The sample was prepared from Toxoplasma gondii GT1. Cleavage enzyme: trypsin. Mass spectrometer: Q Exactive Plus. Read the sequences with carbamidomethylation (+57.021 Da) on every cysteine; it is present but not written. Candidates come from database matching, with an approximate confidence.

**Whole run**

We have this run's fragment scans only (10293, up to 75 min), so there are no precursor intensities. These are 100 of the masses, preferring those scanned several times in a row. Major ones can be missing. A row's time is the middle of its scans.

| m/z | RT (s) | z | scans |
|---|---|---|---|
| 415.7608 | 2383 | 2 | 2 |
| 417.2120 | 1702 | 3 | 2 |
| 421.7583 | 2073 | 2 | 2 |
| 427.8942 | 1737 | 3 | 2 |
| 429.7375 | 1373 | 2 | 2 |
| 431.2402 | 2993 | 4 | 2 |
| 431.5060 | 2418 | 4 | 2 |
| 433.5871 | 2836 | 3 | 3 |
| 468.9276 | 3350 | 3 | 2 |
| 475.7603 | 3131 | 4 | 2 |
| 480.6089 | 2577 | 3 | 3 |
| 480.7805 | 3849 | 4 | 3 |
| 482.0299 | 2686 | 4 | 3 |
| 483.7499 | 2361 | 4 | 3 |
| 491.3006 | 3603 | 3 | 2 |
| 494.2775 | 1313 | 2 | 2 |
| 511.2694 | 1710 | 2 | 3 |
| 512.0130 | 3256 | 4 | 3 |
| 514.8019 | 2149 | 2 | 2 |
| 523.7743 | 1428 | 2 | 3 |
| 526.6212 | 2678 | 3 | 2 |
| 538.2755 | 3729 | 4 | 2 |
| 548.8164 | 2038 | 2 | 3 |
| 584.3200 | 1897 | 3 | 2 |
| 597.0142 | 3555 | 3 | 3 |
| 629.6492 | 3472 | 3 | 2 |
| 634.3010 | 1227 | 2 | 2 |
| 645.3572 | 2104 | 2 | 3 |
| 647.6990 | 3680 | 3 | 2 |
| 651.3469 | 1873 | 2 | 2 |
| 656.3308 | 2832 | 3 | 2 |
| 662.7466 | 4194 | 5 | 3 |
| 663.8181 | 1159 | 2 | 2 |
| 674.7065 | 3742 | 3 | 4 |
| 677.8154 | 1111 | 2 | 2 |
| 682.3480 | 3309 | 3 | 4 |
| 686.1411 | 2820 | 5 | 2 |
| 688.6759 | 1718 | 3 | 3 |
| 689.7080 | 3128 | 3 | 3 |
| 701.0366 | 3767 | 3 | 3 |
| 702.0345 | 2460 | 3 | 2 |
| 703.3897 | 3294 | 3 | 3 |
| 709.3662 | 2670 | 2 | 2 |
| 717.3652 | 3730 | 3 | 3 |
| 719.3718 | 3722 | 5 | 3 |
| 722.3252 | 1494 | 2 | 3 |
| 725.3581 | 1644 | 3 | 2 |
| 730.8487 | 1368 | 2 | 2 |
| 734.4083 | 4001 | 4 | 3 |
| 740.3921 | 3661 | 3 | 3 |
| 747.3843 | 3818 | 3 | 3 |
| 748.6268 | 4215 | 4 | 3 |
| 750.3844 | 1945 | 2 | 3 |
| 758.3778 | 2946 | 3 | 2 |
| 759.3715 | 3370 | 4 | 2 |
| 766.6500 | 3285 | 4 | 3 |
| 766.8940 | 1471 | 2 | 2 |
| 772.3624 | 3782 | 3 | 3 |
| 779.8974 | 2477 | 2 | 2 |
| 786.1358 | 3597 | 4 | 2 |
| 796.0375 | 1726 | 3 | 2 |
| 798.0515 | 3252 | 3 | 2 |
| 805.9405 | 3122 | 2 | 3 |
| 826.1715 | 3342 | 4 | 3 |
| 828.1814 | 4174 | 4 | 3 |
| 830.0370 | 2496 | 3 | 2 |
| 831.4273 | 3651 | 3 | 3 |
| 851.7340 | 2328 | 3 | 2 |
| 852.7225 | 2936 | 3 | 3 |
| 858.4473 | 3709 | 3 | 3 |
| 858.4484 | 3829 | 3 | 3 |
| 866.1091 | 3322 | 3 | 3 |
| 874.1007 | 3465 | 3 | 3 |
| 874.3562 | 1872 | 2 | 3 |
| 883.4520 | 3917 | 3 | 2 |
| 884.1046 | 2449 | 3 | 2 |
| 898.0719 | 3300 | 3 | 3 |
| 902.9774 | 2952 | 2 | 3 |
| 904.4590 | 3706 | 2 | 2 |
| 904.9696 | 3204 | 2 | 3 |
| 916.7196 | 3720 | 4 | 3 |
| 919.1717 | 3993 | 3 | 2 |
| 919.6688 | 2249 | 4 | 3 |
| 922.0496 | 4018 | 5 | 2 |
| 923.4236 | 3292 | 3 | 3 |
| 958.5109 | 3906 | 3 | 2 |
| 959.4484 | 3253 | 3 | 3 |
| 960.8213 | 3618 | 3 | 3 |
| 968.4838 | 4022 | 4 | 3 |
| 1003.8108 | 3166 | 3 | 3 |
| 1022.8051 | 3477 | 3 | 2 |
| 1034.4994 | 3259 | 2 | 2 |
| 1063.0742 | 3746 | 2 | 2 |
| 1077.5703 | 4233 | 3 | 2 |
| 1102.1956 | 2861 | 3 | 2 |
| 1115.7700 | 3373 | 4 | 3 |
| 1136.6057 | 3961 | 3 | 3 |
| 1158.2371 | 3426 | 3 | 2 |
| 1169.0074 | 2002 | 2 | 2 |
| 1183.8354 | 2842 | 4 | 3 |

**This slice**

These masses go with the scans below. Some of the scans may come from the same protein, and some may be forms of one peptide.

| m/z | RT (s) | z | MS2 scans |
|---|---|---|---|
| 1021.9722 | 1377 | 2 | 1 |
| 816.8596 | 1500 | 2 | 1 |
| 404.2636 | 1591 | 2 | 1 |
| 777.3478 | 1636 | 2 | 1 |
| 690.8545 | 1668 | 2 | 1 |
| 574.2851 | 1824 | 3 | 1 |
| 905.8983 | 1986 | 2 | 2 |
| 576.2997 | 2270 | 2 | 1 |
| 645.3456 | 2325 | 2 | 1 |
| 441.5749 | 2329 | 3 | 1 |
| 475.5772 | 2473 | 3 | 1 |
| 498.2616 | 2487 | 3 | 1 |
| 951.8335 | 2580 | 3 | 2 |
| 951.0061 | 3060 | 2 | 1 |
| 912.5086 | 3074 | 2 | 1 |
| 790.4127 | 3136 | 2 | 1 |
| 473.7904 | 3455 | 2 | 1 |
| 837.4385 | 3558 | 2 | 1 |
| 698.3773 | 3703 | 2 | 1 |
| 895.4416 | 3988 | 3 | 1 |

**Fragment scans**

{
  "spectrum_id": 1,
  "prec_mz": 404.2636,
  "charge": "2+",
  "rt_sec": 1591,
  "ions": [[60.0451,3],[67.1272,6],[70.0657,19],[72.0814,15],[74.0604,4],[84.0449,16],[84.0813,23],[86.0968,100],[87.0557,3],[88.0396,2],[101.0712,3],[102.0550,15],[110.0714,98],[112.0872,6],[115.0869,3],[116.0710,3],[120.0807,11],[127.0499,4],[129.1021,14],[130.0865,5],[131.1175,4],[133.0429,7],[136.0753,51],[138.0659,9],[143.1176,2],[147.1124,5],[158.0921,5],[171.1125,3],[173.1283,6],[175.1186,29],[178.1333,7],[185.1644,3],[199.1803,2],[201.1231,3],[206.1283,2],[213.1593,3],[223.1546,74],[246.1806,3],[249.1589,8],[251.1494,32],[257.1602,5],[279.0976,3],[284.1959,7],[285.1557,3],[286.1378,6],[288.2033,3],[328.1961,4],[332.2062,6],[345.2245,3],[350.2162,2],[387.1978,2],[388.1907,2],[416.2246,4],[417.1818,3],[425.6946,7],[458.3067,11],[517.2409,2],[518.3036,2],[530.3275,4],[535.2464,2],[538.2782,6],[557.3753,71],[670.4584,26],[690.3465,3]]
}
Proposed sequence: HIVLAVR
ID confidence: firm, 99%
Other candidates: none
Peak labels: immonium V 72.0814, immonium L/I 86.0968, immonium H 110.0714, immonium R-NH3 112.0872, internal AV-CO 143.1176, y1-NH3 158.0921, internal AV 171.1125, y1 175.1186, internal IV-CO 185.1644, internal IV 213.1593, a2 223.1546, b2 251.1494, y2-NH3 257.1602, internal VLA 284.1959, y3-NH3 328.1961, b3-H2O 332.2062, y3 345.2245, b3 350.2162, y4 458.3067, y5 557.3753, y6 670.4584

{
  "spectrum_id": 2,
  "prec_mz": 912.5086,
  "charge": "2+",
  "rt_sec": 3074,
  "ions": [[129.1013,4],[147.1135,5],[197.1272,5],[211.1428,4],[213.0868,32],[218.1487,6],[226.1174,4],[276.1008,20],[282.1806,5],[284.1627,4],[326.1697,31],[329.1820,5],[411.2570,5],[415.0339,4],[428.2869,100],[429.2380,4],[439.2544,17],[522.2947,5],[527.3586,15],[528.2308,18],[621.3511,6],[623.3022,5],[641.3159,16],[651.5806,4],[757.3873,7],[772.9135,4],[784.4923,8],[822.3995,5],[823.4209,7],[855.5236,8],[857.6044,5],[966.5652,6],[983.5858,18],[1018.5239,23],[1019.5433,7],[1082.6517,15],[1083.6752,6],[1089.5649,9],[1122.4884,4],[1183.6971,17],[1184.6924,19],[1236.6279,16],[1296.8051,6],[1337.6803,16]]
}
Proposed sequence: SDPDLLTVQAGSLVPLAK
ID confidence: firm, 99%
Other candidates: none
Peak labels: y1-H2O 129.1013, y1 147.1135, internal VP 197.1272, internal PL 211.1428, internal DP 213.0868, y2 218.1487, internal PLA 282.1806, internal PDL 326.1697, internal TVQ 329.1820, y4-NH3 411.2570, y4 428.2869, internal PDLL 439.2544, y5 527.3586, b5 528.2308, b6-H2O 623.3022, b6 641.3159, y8 784.4923, b8-H2O 823.4209, y9 855.5236, y10-NH3 966.5652, y10 983.5858, y11 1082.6517, y12 1183.6971, y12 13C 1184.6924, y13 1296.8051

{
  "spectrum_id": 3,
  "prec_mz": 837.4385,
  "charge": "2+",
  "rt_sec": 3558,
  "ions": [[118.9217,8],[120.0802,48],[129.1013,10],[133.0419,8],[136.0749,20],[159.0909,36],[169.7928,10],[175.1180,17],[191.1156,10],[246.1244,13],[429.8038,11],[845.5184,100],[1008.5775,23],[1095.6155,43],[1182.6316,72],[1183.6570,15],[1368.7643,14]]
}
Proposed sequence: AFSWSSYPTILFVR
ID confidence: good, 90%
Other candidates: none
Peak labels: immonium F 120.0802, immonium Y 136.0749, immonium W 159.0909, y1 175.1180, a2 191.1156, y7 845.5184, y8 1008.5775, y9 1095.6155, y10 1182.6316

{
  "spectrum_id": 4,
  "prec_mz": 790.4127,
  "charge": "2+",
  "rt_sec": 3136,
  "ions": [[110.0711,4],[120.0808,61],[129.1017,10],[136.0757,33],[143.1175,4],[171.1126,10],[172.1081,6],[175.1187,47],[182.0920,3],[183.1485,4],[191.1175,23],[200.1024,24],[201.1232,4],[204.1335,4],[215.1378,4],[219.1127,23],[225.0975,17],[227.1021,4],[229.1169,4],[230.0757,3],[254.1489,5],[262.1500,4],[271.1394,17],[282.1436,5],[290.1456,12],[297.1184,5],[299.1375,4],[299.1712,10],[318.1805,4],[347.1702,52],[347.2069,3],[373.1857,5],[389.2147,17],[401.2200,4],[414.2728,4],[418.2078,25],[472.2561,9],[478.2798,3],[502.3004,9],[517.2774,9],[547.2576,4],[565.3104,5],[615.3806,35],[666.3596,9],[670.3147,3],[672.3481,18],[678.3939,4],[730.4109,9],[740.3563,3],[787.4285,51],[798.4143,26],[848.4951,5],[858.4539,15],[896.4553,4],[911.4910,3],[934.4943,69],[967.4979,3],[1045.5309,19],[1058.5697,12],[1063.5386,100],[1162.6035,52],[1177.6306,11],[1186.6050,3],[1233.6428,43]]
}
Proposed sequence: FAQAVEFGDLLVDR
ID confidence: firm, 99%
Other candidates: none
Peak labels: immonium F 120.0808, internal AV-CO 143.1175, internal AV 171.1126, internal AQ-CO 172.1081, y1 175.1187, a2 191.1175, internal AQ 200.1024, internal VE-CO 201.1232, b2 219.1127, internal VE 229.1169, internal AQA 271.1394, y2 290.1456, internal QAV 299.1712, b3 347.1702, y3 389.2147, b4 418.2078, y4 502.3004, b5 517.2774, y5 615.3806, y12-H2O²⁺ 672.3481, y6 730.4109, y7 787.4285, y8 934.4943, y9-H2O 1045.5309, y9 1063.5386, y10 1162.6035, y11 1233.6428

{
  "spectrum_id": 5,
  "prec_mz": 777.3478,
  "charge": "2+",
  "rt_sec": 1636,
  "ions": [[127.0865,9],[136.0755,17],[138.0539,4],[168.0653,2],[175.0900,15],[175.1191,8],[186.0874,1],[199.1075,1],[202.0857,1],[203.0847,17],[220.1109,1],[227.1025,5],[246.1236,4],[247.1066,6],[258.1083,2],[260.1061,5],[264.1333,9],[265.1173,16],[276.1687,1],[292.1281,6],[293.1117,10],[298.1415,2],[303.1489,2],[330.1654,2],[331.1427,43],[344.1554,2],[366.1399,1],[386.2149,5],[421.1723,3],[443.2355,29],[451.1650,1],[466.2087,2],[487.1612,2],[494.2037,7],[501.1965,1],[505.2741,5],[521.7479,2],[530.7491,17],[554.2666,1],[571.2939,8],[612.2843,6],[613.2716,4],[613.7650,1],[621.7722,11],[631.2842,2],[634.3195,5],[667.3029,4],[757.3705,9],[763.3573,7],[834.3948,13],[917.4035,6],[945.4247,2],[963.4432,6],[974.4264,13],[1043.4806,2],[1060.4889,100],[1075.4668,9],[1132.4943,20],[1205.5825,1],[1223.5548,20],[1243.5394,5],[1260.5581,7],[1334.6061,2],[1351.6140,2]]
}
Proposed sequence: AMQYPEAEETQTR
ID confidence: firm, 99%
Other candidates: none
Peak labels: immonium Y 136.0755, a2 175.0900, y1 175.1191, internal PE-CO 199.1075, b2 203.0847, internal PE 227.1025, internal MQ 260.1061, internal QY-CO 264.1333, y2 276.1687, internal QY 292.1281, internal PEA 298.1415, a3 303.1489, b3 331.1427, y3-H2O 386.2149, a4 466.2087, b4 494.2037, y4 505.2741, y9-H2O²⁺ 521.7479, y9²⁺ 530.7491, y10²⁺ 612.2843, y5 634.3195, y11-H2O²⁺ 667.3029, y6 763.3573, y7 834.3948, y8-H2O 945.4247, y8 963.4432, y9 1060.4889, y10 1223.5548, y11 1351.6140

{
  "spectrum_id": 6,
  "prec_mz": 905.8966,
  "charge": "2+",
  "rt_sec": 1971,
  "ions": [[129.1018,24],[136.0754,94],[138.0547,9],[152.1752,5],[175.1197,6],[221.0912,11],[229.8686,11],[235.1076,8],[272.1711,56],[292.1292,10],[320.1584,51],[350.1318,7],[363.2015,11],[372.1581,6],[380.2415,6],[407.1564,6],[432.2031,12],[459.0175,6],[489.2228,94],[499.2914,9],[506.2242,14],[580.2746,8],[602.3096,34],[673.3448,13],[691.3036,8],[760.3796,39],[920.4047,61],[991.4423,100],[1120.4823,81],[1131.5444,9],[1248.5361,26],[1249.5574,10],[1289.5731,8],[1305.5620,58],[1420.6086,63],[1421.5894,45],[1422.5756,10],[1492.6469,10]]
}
Proposed sequence: VGYADGQEACSALGCPR
ID confidence: firm, 99%
Other candidates: none
Peak labels: a2 129.1018, immonium Y 136.0754, y1 175.1197, internal GY 221.0912, internal YA 235.1076, y2 272.1711, internal GYA 292.1292, b3 320.1584, internal YAD 350.1318, internal GYAD 407.1564, y3 432.2031, y4 489.2228, b5 506.2242, y5 602.3096, y6 673.3448, b7 691.3036, y7 760.3796, y8 920.4047, y9 991.4423, y10 1120.4823, y11 1248.5361, y12 1305.5620, y13 1420.6086

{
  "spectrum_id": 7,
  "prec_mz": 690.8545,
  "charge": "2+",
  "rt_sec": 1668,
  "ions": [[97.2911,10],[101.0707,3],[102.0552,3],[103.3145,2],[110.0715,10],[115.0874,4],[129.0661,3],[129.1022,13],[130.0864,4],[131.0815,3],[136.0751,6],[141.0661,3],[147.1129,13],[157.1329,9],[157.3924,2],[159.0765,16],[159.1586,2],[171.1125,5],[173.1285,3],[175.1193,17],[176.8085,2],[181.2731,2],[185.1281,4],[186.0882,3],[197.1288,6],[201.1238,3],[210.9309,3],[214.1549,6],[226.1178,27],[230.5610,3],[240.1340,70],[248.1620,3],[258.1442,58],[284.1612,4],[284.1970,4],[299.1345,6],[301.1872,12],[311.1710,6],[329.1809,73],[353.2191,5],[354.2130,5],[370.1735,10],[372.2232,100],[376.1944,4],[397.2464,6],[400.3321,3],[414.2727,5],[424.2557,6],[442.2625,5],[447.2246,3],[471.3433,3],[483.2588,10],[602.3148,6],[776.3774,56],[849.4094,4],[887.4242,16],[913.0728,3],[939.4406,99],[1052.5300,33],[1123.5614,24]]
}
Proposed sequence: ASVAIYSSTEPQK
ID confidence: firm, 99%
Other candidates: none
Peak labels: immonium Q 101.0707, immonium E 102.0552, y1-H2O 129.1022, y1-NH3 130.0864, a2 131.0815, immonium Y 136.0751, b2-H2O 141.0661, y1 147.1129, internal AI-CO 157.1329, b2 159.0765, internal VA 171.1125, internal AI 185.1281, internal PQ 226.1178, b3-H2O 240.1340, b3 258.1442, internal VAI 284.1970, a4 301.1872, b4-H2O 311.1710, b4 329.1809, y3-H2O 354.2130, y3 372.2232, a5 414.2727, b5-H2O 424.2557, b5 442.2625, y4-H2O 483.2588, y5 602.3148, y7 776.3774, y8 939.4406, y9 1052.5300, y10 1123.5614

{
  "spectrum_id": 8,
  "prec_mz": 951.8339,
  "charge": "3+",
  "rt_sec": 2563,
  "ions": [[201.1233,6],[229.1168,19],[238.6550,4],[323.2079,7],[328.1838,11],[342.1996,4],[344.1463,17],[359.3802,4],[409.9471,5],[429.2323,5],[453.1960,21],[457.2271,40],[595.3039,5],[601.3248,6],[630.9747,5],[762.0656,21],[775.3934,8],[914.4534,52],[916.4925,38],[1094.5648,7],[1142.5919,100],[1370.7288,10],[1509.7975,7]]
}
Proposed sequence: IDVELPPEEPPKPLSQAVPTDNSGPVK
ID confidence: good, 90%
Other candidates: none
Peak labels: a2 201.1233, b2 229.1168, internal PPK 323.2079, b3 328.1838, internal VEL 342.1996, internal DVE 344.1463, a4 429.2323, internal PPEE 453.1960, b4 457.2271, y6 601.3248, y9 914.4534, y18²⁺ 916.4925, y22²⁺ 1142.5919, y15 1509.7975

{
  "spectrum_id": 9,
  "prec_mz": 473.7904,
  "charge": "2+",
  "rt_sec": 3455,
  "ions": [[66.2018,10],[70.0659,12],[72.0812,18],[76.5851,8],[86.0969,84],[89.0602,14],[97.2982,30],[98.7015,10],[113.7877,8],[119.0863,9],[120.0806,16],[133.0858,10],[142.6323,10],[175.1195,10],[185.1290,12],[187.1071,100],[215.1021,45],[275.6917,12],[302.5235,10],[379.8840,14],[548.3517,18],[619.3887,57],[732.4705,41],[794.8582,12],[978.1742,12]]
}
Proposed sequence: DVLAFLLR
ID confidence: firm, 99%
Other candidates: none
Peak labels: immonium V 72.0812, immonium L/I 86.0969, immonium F 120.0806, y1 175.1195, internal LA 185.1290, a2 187.1071, b2 215.1021, y4 548.3517, y5 619.3887, y6 732.4705

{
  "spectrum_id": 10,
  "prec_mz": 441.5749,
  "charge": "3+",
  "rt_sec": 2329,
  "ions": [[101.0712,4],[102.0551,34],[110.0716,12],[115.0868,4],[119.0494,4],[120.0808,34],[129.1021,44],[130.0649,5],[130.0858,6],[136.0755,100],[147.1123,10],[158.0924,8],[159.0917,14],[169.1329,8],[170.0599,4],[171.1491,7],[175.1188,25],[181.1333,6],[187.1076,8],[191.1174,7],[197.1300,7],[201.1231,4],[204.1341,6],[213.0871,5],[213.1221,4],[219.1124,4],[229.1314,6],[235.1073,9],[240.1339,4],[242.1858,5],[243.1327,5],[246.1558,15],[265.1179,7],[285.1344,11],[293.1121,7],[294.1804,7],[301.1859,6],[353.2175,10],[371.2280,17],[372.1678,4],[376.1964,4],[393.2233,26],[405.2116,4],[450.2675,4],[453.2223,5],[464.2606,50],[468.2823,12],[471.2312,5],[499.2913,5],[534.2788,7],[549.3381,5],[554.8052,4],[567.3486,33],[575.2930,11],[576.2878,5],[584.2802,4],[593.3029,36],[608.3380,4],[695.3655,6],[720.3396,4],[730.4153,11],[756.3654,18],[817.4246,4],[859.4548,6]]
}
Proposed sequence: KLEPVYEAFAR
ID confidence: firm, 99%
Other candidates: none
Peak labels: immonium E 102.0551, immonium F 120.0808, immonium Y 136.0755, y1-NH3 158.0924, internal PV-CO 169.1329, y1 175.1188, internal AF-CO 191.1174, internal PV 197.1300, internal AF 219.1124, y2-NH3 229.1314, b2 242.1858, internal LE 243.1327, y2 246.1558, internal YE-CO 265.1179, internal YE 293.1121, b3-H2O 353.2175, b3 371.2280, y3-NH3 376.1964, y3 393.2233, b4-H2O 450.2675, y4 464.2606, b4 468.2823, b5-H2O 549.3381, b5 567.3486, y5-H2O 575.2930, y5 593.3029, b6 730.4153, y6 756.3654, b7 859.4548

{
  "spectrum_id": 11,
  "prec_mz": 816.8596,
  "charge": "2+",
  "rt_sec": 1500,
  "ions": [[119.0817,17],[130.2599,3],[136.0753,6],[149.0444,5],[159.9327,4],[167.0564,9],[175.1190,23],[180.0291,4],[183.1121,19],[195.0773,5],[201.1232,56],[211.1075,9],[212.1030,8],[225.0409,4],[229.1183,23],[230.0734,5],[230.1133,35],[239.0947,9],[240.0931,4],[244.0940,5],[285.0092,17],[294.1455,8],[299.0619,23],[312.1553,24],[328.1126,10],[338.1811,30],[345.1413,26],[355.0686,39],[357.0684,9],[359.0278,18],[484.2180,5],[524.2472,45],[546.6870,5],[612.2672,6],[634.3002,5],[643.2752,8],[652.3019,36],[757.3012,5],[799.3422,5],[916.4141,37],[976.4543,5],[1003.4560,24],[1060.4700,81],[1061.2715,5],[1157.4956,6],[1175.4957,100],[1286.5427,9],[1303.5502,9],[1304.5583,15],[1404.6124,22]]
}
Proposed sequence: EVTQDGSTYQGEYR
ID confidence: firm, 99%
Other candidates: none
Peak labels: immonium Y 136.0753, y1 175.1190, a2 201.1232, b2-H2O 211.1075, internal TQ-H2O 212.1030, b2 229.1183, internal TQ 230.1133, internal QD 244.0940, b3-H2O 312.1553, y2 338.1811, internal TQD 345.1413, y4 524.2472, b6-H2O 612.2672, y5-H2O 634.3002, y11-H2O²⁺ 643.2752, y5 652.3019, y7 916.4141, y8 1003.4560, y9 1060.4700, y10-H2O 1157.4956, y10 1175.4957, y11-NH3 1286.5427, y11 1303.5502, y12 1404.6124

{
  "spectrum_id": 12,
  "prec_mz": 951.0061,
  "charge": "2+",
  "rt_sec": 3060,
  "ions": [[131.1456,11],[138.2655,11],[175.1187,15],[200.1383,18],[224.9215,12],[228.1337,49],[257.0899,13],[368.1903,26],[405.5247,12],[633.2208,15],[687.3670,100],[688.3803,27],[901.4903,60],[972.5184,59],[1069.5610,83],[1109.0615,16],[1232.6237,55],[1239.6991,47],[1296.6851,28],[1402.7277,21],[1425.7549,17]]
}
Proposed sequence: LSFGAEGPGLAPAFNIPSR
ID confidence: good, 90%
Other candidates: none
Peak labels: y1 175.1187, y8 901.4903, y9 972.5184, y12 1239.6991, y13 1296.6851, y14 1425.7549

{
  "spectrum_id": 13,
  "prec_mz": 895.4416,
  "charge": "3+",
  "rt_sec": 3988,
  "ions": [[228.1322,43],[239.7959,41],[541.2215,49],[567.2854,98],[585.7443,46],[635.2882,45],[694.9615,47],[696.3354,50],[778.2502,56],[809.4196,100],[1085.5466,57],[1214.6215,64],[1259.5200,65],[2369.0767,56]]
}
Proposed sequence: DPNTDTEIGSSAAIVQYLLETYQR
ID confidence: tentative, 60%
Other candidates: none
Peak labels: internal VQ 228.1322, y4 567.2854, y5 696.3354, y6 809.4196, y8 1085.5466, b13 1259.5200

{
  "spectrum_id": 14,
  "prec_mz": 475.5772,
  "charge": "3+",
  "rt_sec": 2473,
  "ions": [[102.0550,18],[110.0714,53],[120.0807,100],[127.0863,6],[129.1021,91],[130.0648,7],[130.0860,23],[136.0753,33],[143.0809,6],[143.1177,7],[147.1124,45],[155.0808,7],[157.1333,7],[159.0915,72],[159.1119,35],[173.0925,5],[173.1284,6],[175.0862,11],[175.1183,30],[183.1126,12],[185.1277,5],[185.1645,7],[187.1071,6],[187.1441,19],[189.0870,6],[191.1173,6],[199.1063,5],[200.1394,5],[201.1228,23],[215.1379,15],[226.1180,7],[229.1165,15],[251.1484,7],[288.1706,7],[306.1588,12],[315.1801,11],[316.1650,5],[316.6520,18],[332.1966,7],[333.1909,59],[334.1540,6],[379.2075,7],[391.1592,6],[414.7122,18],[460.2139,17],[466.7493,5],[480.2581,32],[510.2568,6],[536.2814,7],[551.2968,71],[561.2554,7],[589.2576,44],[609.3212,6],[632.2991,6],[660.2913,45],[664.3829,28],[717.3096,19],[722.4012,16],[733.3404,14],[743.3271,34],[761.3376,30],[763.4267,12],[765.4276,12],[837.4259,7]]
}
Proposed sequence: STRDEATLAFWK
ID confidence: firm, 99%
Other candidates: none
Peak labels: immonium E 102.0550, immonium F 120.0807, y1-H2O 129.1021, y1-NH3 130.0860, y1 147.1124, internal AT-H2O 155.0808, internal LA-CO 157.1333, immonium W 159.0915, internal AT 173.0925, internal LA 185.1277, internal TL-CO 187.1441, b2 189.0870, internal TL 215.1379, internal FW-CO 306.1588, y2-H2O 315.1801, y2-NH3 316.1650, internal LAF 332.1966, y2 333.1909, internal FW 334.1540, b4 460.2139, y3 480.2581, y4 551.2968, b5 589.2576, a6 632.2991, b6 660.2913, y5 664.3829, a7 733.3404, b7-H2O 743.3271, b7 761.3376, y6 765.4276

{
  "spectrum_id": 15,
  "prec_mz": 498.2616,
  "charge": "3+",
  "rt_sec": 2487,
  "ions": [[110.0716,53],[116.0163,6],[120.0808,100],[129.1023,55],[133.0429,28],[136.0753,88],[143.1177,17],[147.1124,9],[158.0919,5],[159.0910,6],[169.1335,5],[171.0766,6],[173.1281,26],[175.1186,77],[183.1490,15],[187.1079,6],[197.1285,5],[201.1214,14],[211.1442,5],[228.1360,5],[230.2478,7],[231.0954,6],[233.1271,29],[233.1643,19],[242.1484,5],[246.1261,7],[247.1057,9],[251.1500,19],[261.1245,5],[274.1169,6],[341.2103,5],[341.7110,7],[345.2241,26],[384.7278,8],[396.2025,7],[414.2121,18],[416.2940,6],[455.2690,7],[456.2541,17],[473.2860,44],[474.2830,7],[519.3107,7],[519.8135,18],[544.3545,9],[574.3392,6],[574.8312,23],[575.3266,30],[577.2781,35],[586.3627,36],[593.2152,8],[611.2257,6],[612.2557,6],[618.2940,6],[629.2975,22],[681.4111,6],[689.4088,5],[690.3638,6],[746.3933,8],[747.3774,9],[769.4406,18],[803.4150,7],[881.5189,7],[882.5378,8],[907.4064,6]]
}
Proposed sequence: HLYYLGCIQAVR
ID confidence: firm, 99%
Other candidates: none
Peak labels: immonium H 110.0716, immonium C(cam) 133.0429, immonium Y 136.0753, y1-NH3 158.0919, y1 175.1186, internal IQ 242.1484, b2 251.1500, y3 345.2241, b3-H2O 396.2025, b3 414.2121, y4-H2O 455.2690, y4-NH3 456.2541, y4 473.2860, b4 577.2781, y5 586.3627, b5 690.3638, y6 746.3933, b6 747.3774, y7 803.4150, b7 907.4064

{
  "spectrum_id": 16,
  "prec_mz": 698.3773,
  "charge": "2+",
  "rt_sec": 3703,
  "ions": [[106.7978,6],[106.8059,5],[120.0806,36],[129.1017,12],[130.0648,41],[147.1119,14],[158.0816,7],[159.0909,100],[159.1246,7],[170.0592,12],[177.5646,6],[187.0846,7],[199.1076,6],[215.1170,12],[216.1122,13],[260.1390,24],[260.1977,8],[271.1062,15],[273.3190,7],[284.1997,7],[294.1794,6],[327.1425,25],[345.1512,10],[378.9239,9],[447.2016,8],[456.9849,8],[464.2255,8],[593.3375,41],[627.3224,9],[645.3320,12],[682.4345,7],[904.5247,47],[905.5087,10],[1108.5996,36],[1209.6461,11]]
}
Proposed sequence: WTGFPTIWFIK
ID confidence: firm, 99%
Other candidates: none
Peak labels: immonium F 120.0806, y1-H2O 129.1017, y1 147.1119, immonium W 159.0909, a2 260.1390, y2 260.1977, b3-H2O 327.1425, b3 345.1512, y4 593.3375, internal PTIWF 645.3320, y7 904.5247, y9 1108.5996, y10 1209.6461

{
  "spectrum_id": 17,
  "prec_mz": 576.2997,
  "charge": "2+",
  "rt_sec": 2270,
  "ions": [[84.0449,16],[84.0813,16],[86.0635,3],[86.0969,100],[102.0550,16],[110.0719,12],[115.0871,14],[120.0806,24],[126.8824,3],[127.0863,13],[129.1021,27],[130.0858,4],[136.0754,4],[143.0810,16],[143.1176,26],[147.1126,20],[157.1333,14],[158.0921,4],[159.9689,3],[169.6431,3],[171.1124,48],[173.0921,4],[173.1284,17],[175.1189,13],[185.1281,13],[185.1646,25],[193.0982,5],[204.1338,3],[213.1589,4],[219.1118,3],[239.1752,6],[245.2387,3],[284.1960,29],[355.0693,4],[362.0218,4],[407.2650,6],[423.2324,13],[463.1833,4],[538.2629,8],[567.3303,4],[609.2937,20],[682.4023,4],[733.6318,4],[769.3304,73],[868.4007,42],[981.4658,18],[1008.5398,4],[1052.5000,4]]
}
Proposed sequence: VALVCADTFR
ID confidence: firm, 99%
Other candidates: none
Peak labels: immonium L/I 86.0969, immonium F 120.0806, a2 143.1176, internal AL-CO 157.1333, y1-NH3 158.0921, b2 171.1124, y1 175.1189, internal AL 185.1281, internal LV-CO 185.1646, internal LV 213.1589, b3 284.1960, y3 423.2324, y4 538.2629, y5 609.2937, y6 769.3304, y7 868.4007, y8 981.4658, y9 1052.5000

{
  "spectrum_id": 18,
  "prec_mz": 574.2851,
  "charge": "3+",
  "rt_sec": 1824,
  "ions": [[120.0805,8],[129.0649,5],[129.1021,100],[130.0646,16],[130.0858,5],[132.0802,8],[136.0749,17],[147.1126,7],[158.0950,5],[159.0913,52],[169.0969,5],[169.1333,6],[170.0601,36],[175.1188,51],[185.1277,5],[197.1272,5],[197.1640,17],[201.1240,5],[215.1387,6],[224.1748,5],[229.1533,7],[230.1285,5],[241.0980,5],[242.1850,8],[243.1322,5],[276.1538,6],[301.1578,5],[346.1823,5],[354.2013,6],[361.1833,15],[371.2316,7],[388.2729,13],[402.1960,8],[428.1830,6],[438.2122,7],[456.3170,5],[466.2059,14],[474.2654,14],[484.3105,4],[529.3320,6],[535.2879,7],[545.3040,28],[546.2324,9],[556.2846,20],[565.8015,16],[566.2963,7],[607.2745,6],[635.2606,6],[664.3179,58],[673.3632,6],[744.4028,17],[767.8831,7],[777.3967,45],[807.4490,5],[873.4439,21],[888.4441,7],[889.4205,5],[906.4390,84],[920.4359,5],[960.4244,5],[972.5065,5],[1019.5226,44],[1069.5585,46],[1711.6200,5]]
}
Proposed sequence: WAEQHPVEAQAIADR
ID confidence: firm, 99%
Other candidates: none
Peak labels: y1-NH3 158.0950, immonium W 159.0913, y1 175.1188, a2 230.1285, y3 361.1833, internal AEQH 466.2059, y4 474.2654, y10²⁺ 535.2879, y5 545.3040, b5-NH3 635.2606, y6 673.3632, y7 744.4028, y14²⁺ 767.8831, y8 873.4439, b8-NH3 960.4244, y9 972.5065, y10 1069.5585

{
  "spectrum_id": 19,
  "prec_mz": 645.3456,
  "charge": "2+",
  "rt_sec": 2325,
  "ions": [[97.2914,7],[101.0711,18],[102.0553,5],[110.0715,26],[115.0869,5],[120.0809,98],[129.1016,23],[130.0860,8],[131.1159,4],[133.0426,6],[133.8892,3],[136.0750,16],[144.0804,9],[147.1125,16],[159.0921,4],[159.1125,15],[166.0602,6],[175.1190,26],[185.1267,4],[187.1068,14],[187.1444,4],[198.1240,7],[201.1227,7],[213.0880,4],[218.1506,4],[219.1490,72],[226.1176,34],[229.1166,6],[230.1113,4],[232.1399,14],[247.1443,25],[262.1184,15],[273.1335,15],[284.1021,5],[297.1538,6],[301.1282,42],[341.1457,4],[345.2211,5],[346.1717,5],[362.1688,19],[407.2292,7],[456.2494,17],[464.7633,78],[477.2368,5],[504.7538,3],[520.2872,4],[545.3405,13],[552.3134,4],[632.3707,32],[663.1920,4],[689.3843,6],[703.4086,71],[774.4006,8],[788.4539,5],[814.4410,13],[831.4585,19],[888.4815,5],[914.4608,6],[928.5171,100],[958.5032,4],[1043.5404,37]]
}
Proposed sequence: FVDPQASSLIGR
ID confidence: firm, 99%
Other candidates: none
Peak labels: immonium Q 101.0711, immonium F 120.0809, y1 175.1190, internal PQ-CO 198.1240, internal SL 201.1227, internal DP 213.0880, a2 219.1490, internal PQ 226.1176, y2 232.1399, b2 247.1443, internal PQA 297.1538, internal DPQ 341.1457, y3 345.2211, b3 362.1688, y8-H2O²⁺ 407.2292, y9-NH3²⁺ 456.2494, y9²⁺ 464.7633, y5 545.3405, y6 632.3707, y7 703.4086, y8-NH3 814.4410, y8 831.4585, y9 928.5171, y10 1043.5404

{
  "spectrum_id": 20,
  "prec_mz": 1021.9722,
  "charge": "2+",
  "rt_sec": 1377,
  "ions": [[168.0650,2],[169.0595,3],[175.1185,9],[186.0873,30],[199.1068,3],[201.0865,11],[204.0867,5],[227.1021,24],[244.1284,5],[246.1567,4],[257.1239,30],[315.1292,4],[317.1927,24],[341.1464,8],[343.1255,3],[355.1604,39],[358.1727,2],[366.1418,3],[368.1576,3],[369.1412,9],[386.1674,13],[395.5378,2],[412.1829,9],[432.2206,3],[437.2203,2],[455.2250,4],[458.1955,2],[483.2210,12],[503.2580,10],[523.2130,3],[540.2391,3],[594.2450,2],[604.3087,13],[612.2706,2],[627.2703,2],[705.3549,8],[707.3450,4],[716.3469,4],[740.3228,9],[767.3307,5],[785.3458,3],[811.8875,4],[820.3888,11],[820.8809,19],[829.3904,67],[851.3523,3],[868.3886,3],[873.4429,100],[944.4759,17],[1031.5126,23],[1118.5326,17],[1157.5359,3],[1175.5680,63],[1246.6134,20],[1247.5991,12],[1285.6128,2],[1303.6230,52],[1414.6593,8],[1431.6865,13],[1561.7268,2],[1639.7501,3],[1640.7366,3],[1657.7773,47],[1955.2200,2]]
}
Proposed sequence: ANAEPEQGAGSSAPATTADAAR
ID confidence: firm, 99%
Other candidates: none
Peak labels: b2-NH3 169.0595, y1 175.1185, b2 186.0873, internal EP-CO 199.1068, internal AE 201.0865, internal EP 227.1021, y2 246.1567, b3 257.1239, internal NAE 315.1292, y3 317.1927, internal PEQ 355.1604, a4 358.1727, b4-H2O 368.1576, b4-NH3 369.1412, b4 386.1674, internal NAEP 412.1829, y4 432.2206, a5 455.2250, b5 483.2210, y5 503.2580, internal PEQGAG 540.2391, b6-H2O 594.2450, y6 604.3087, b6 612.2706, y7 705.3549, y16-H2O²⁺ 707.3450, y16²⁺ 716.3469, b7 740.3228, y18-H2O²⁺ 820.3888, y18-NH3²⁺ 820.8809, y18²⁺ 829.3904, b9-NH3 851.3523, b9 868.3886, y9 873.4429, y10 944.4759, y11 1031.5126, y12 1118.5326, y13 1175.5680, y14 1246.6134, y15-H2O 1285.6128, y15 1303.6230, y16-NH3 1414.6593, y16 1431.6865, y18-H2O 1639.7501, y18-NH3 1640.7366, y18 1657.7773

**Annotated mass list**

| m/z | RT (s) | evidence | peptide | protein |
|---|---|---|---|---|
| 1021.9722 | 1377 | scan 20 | ANAEPEQGAGSSAPATTADAAR | PCI domain-containing protein (A0A125YZM3) |
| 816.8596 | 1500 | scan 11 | EVTQDGSTYQGEYR | MORN repeat-containing protein (A0A125YQH1) |
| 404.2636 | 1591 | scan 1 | HIVLAVR | PCI domain-containing protein (A0A125YZM3) |
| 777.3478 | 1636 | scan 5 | AMQYPEAEETQTR | PCI domain-containing protein (A0A125YZM3) |
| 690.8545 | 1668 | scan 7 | ASVAIYSSTEPQK | PCI domain-containing protein (A0A125YZM3) |
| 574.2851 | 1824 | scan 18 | WAEQHPVEAQAIADR | protein disulfide-isomerase (S7W691) |
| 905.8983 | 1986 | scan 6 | VGYADGQEACSALGCPR | Transmembrane protein (S7W5C8) |
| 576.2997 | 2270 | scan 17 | VALVCADTFR | signal-recognition-particle GTPase (S7UTJ4) |
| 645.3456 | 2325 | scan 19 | FVDPQASSLIGR | Transmembrane protein (S7W5C8) |
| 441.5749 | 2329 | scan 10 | KLEPVYEAFAR | protein disulfide-isomerase (S7W691) |
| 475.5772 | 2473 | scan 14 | STRDEATLAFWK | PCI domain-containing protein (A0A125YZM3) |
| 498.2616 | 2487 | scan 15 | HLYYLGCIQAVR | PCI domain-containing protein (A0A125YZM3) |
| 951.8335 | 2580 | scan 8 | IDVELPPEEPPKPLSQAVPTDNSGPVK | protein disulfide-isomerase (S7W691) |
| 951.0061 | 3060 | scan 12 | LSFGAEGPGLAPAFNIPSR | protein disulfide-isomerase (S7W691) |
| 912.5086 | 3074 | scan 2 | SDPDLLTVQAGSLVPLAK | protein disulfide-isomerase (S7W691) |
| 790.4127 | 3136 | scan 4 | FAQAVEFGDLLVDR | PCI domain-containing protein (A0A125YZM3) |
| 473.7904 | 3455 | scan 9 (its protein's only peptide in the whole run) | DVLAFLLR | Glutathione reductase (A0A7J6JVF2) (rests on one peptide) |
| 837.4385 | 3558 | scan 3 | AFSWSSYPTILFVR | protein disulfide-isomerase (S7W691) |
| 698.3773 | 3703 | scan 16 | WTGFPTIWFIK | protein disulfide-isomerase (S7W691) |
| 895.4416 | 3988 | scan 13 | DPNTDTEIGSSAAIVQYLLETYQR (uncertain) | Glutathione s-transferase, n-terminal domain containing protein (A0A125YIG3), if the peptide is right |

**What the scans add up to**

- Scans 1, 4, 5, 7, 14, 15 and 20: 7 peptides of PCI domain-containing protein (TGGT1_292220, A0A125YZM3). These scans cover residues 89-122, 184-197, 310-321, 386-392, 486-498 and 517-529 of its 561 residues.
- Scans 2, 3, 8, 10, 12, 16 and 18: 7 peptides of protein disulfide-isomerase (TGGT1_238040A, S7W691). These scans cover residues 73-91, 340-357, 484-498, 777-790, 952-978, 1010-1020 and 1051-1061 of its 1139 residues.
- Scans 6 and 19: 2 peptides of Transmembrane protein (TGGT1_225320, S7W5C8). These scans cover residues 155-171 and 308-319 of its 504 residues.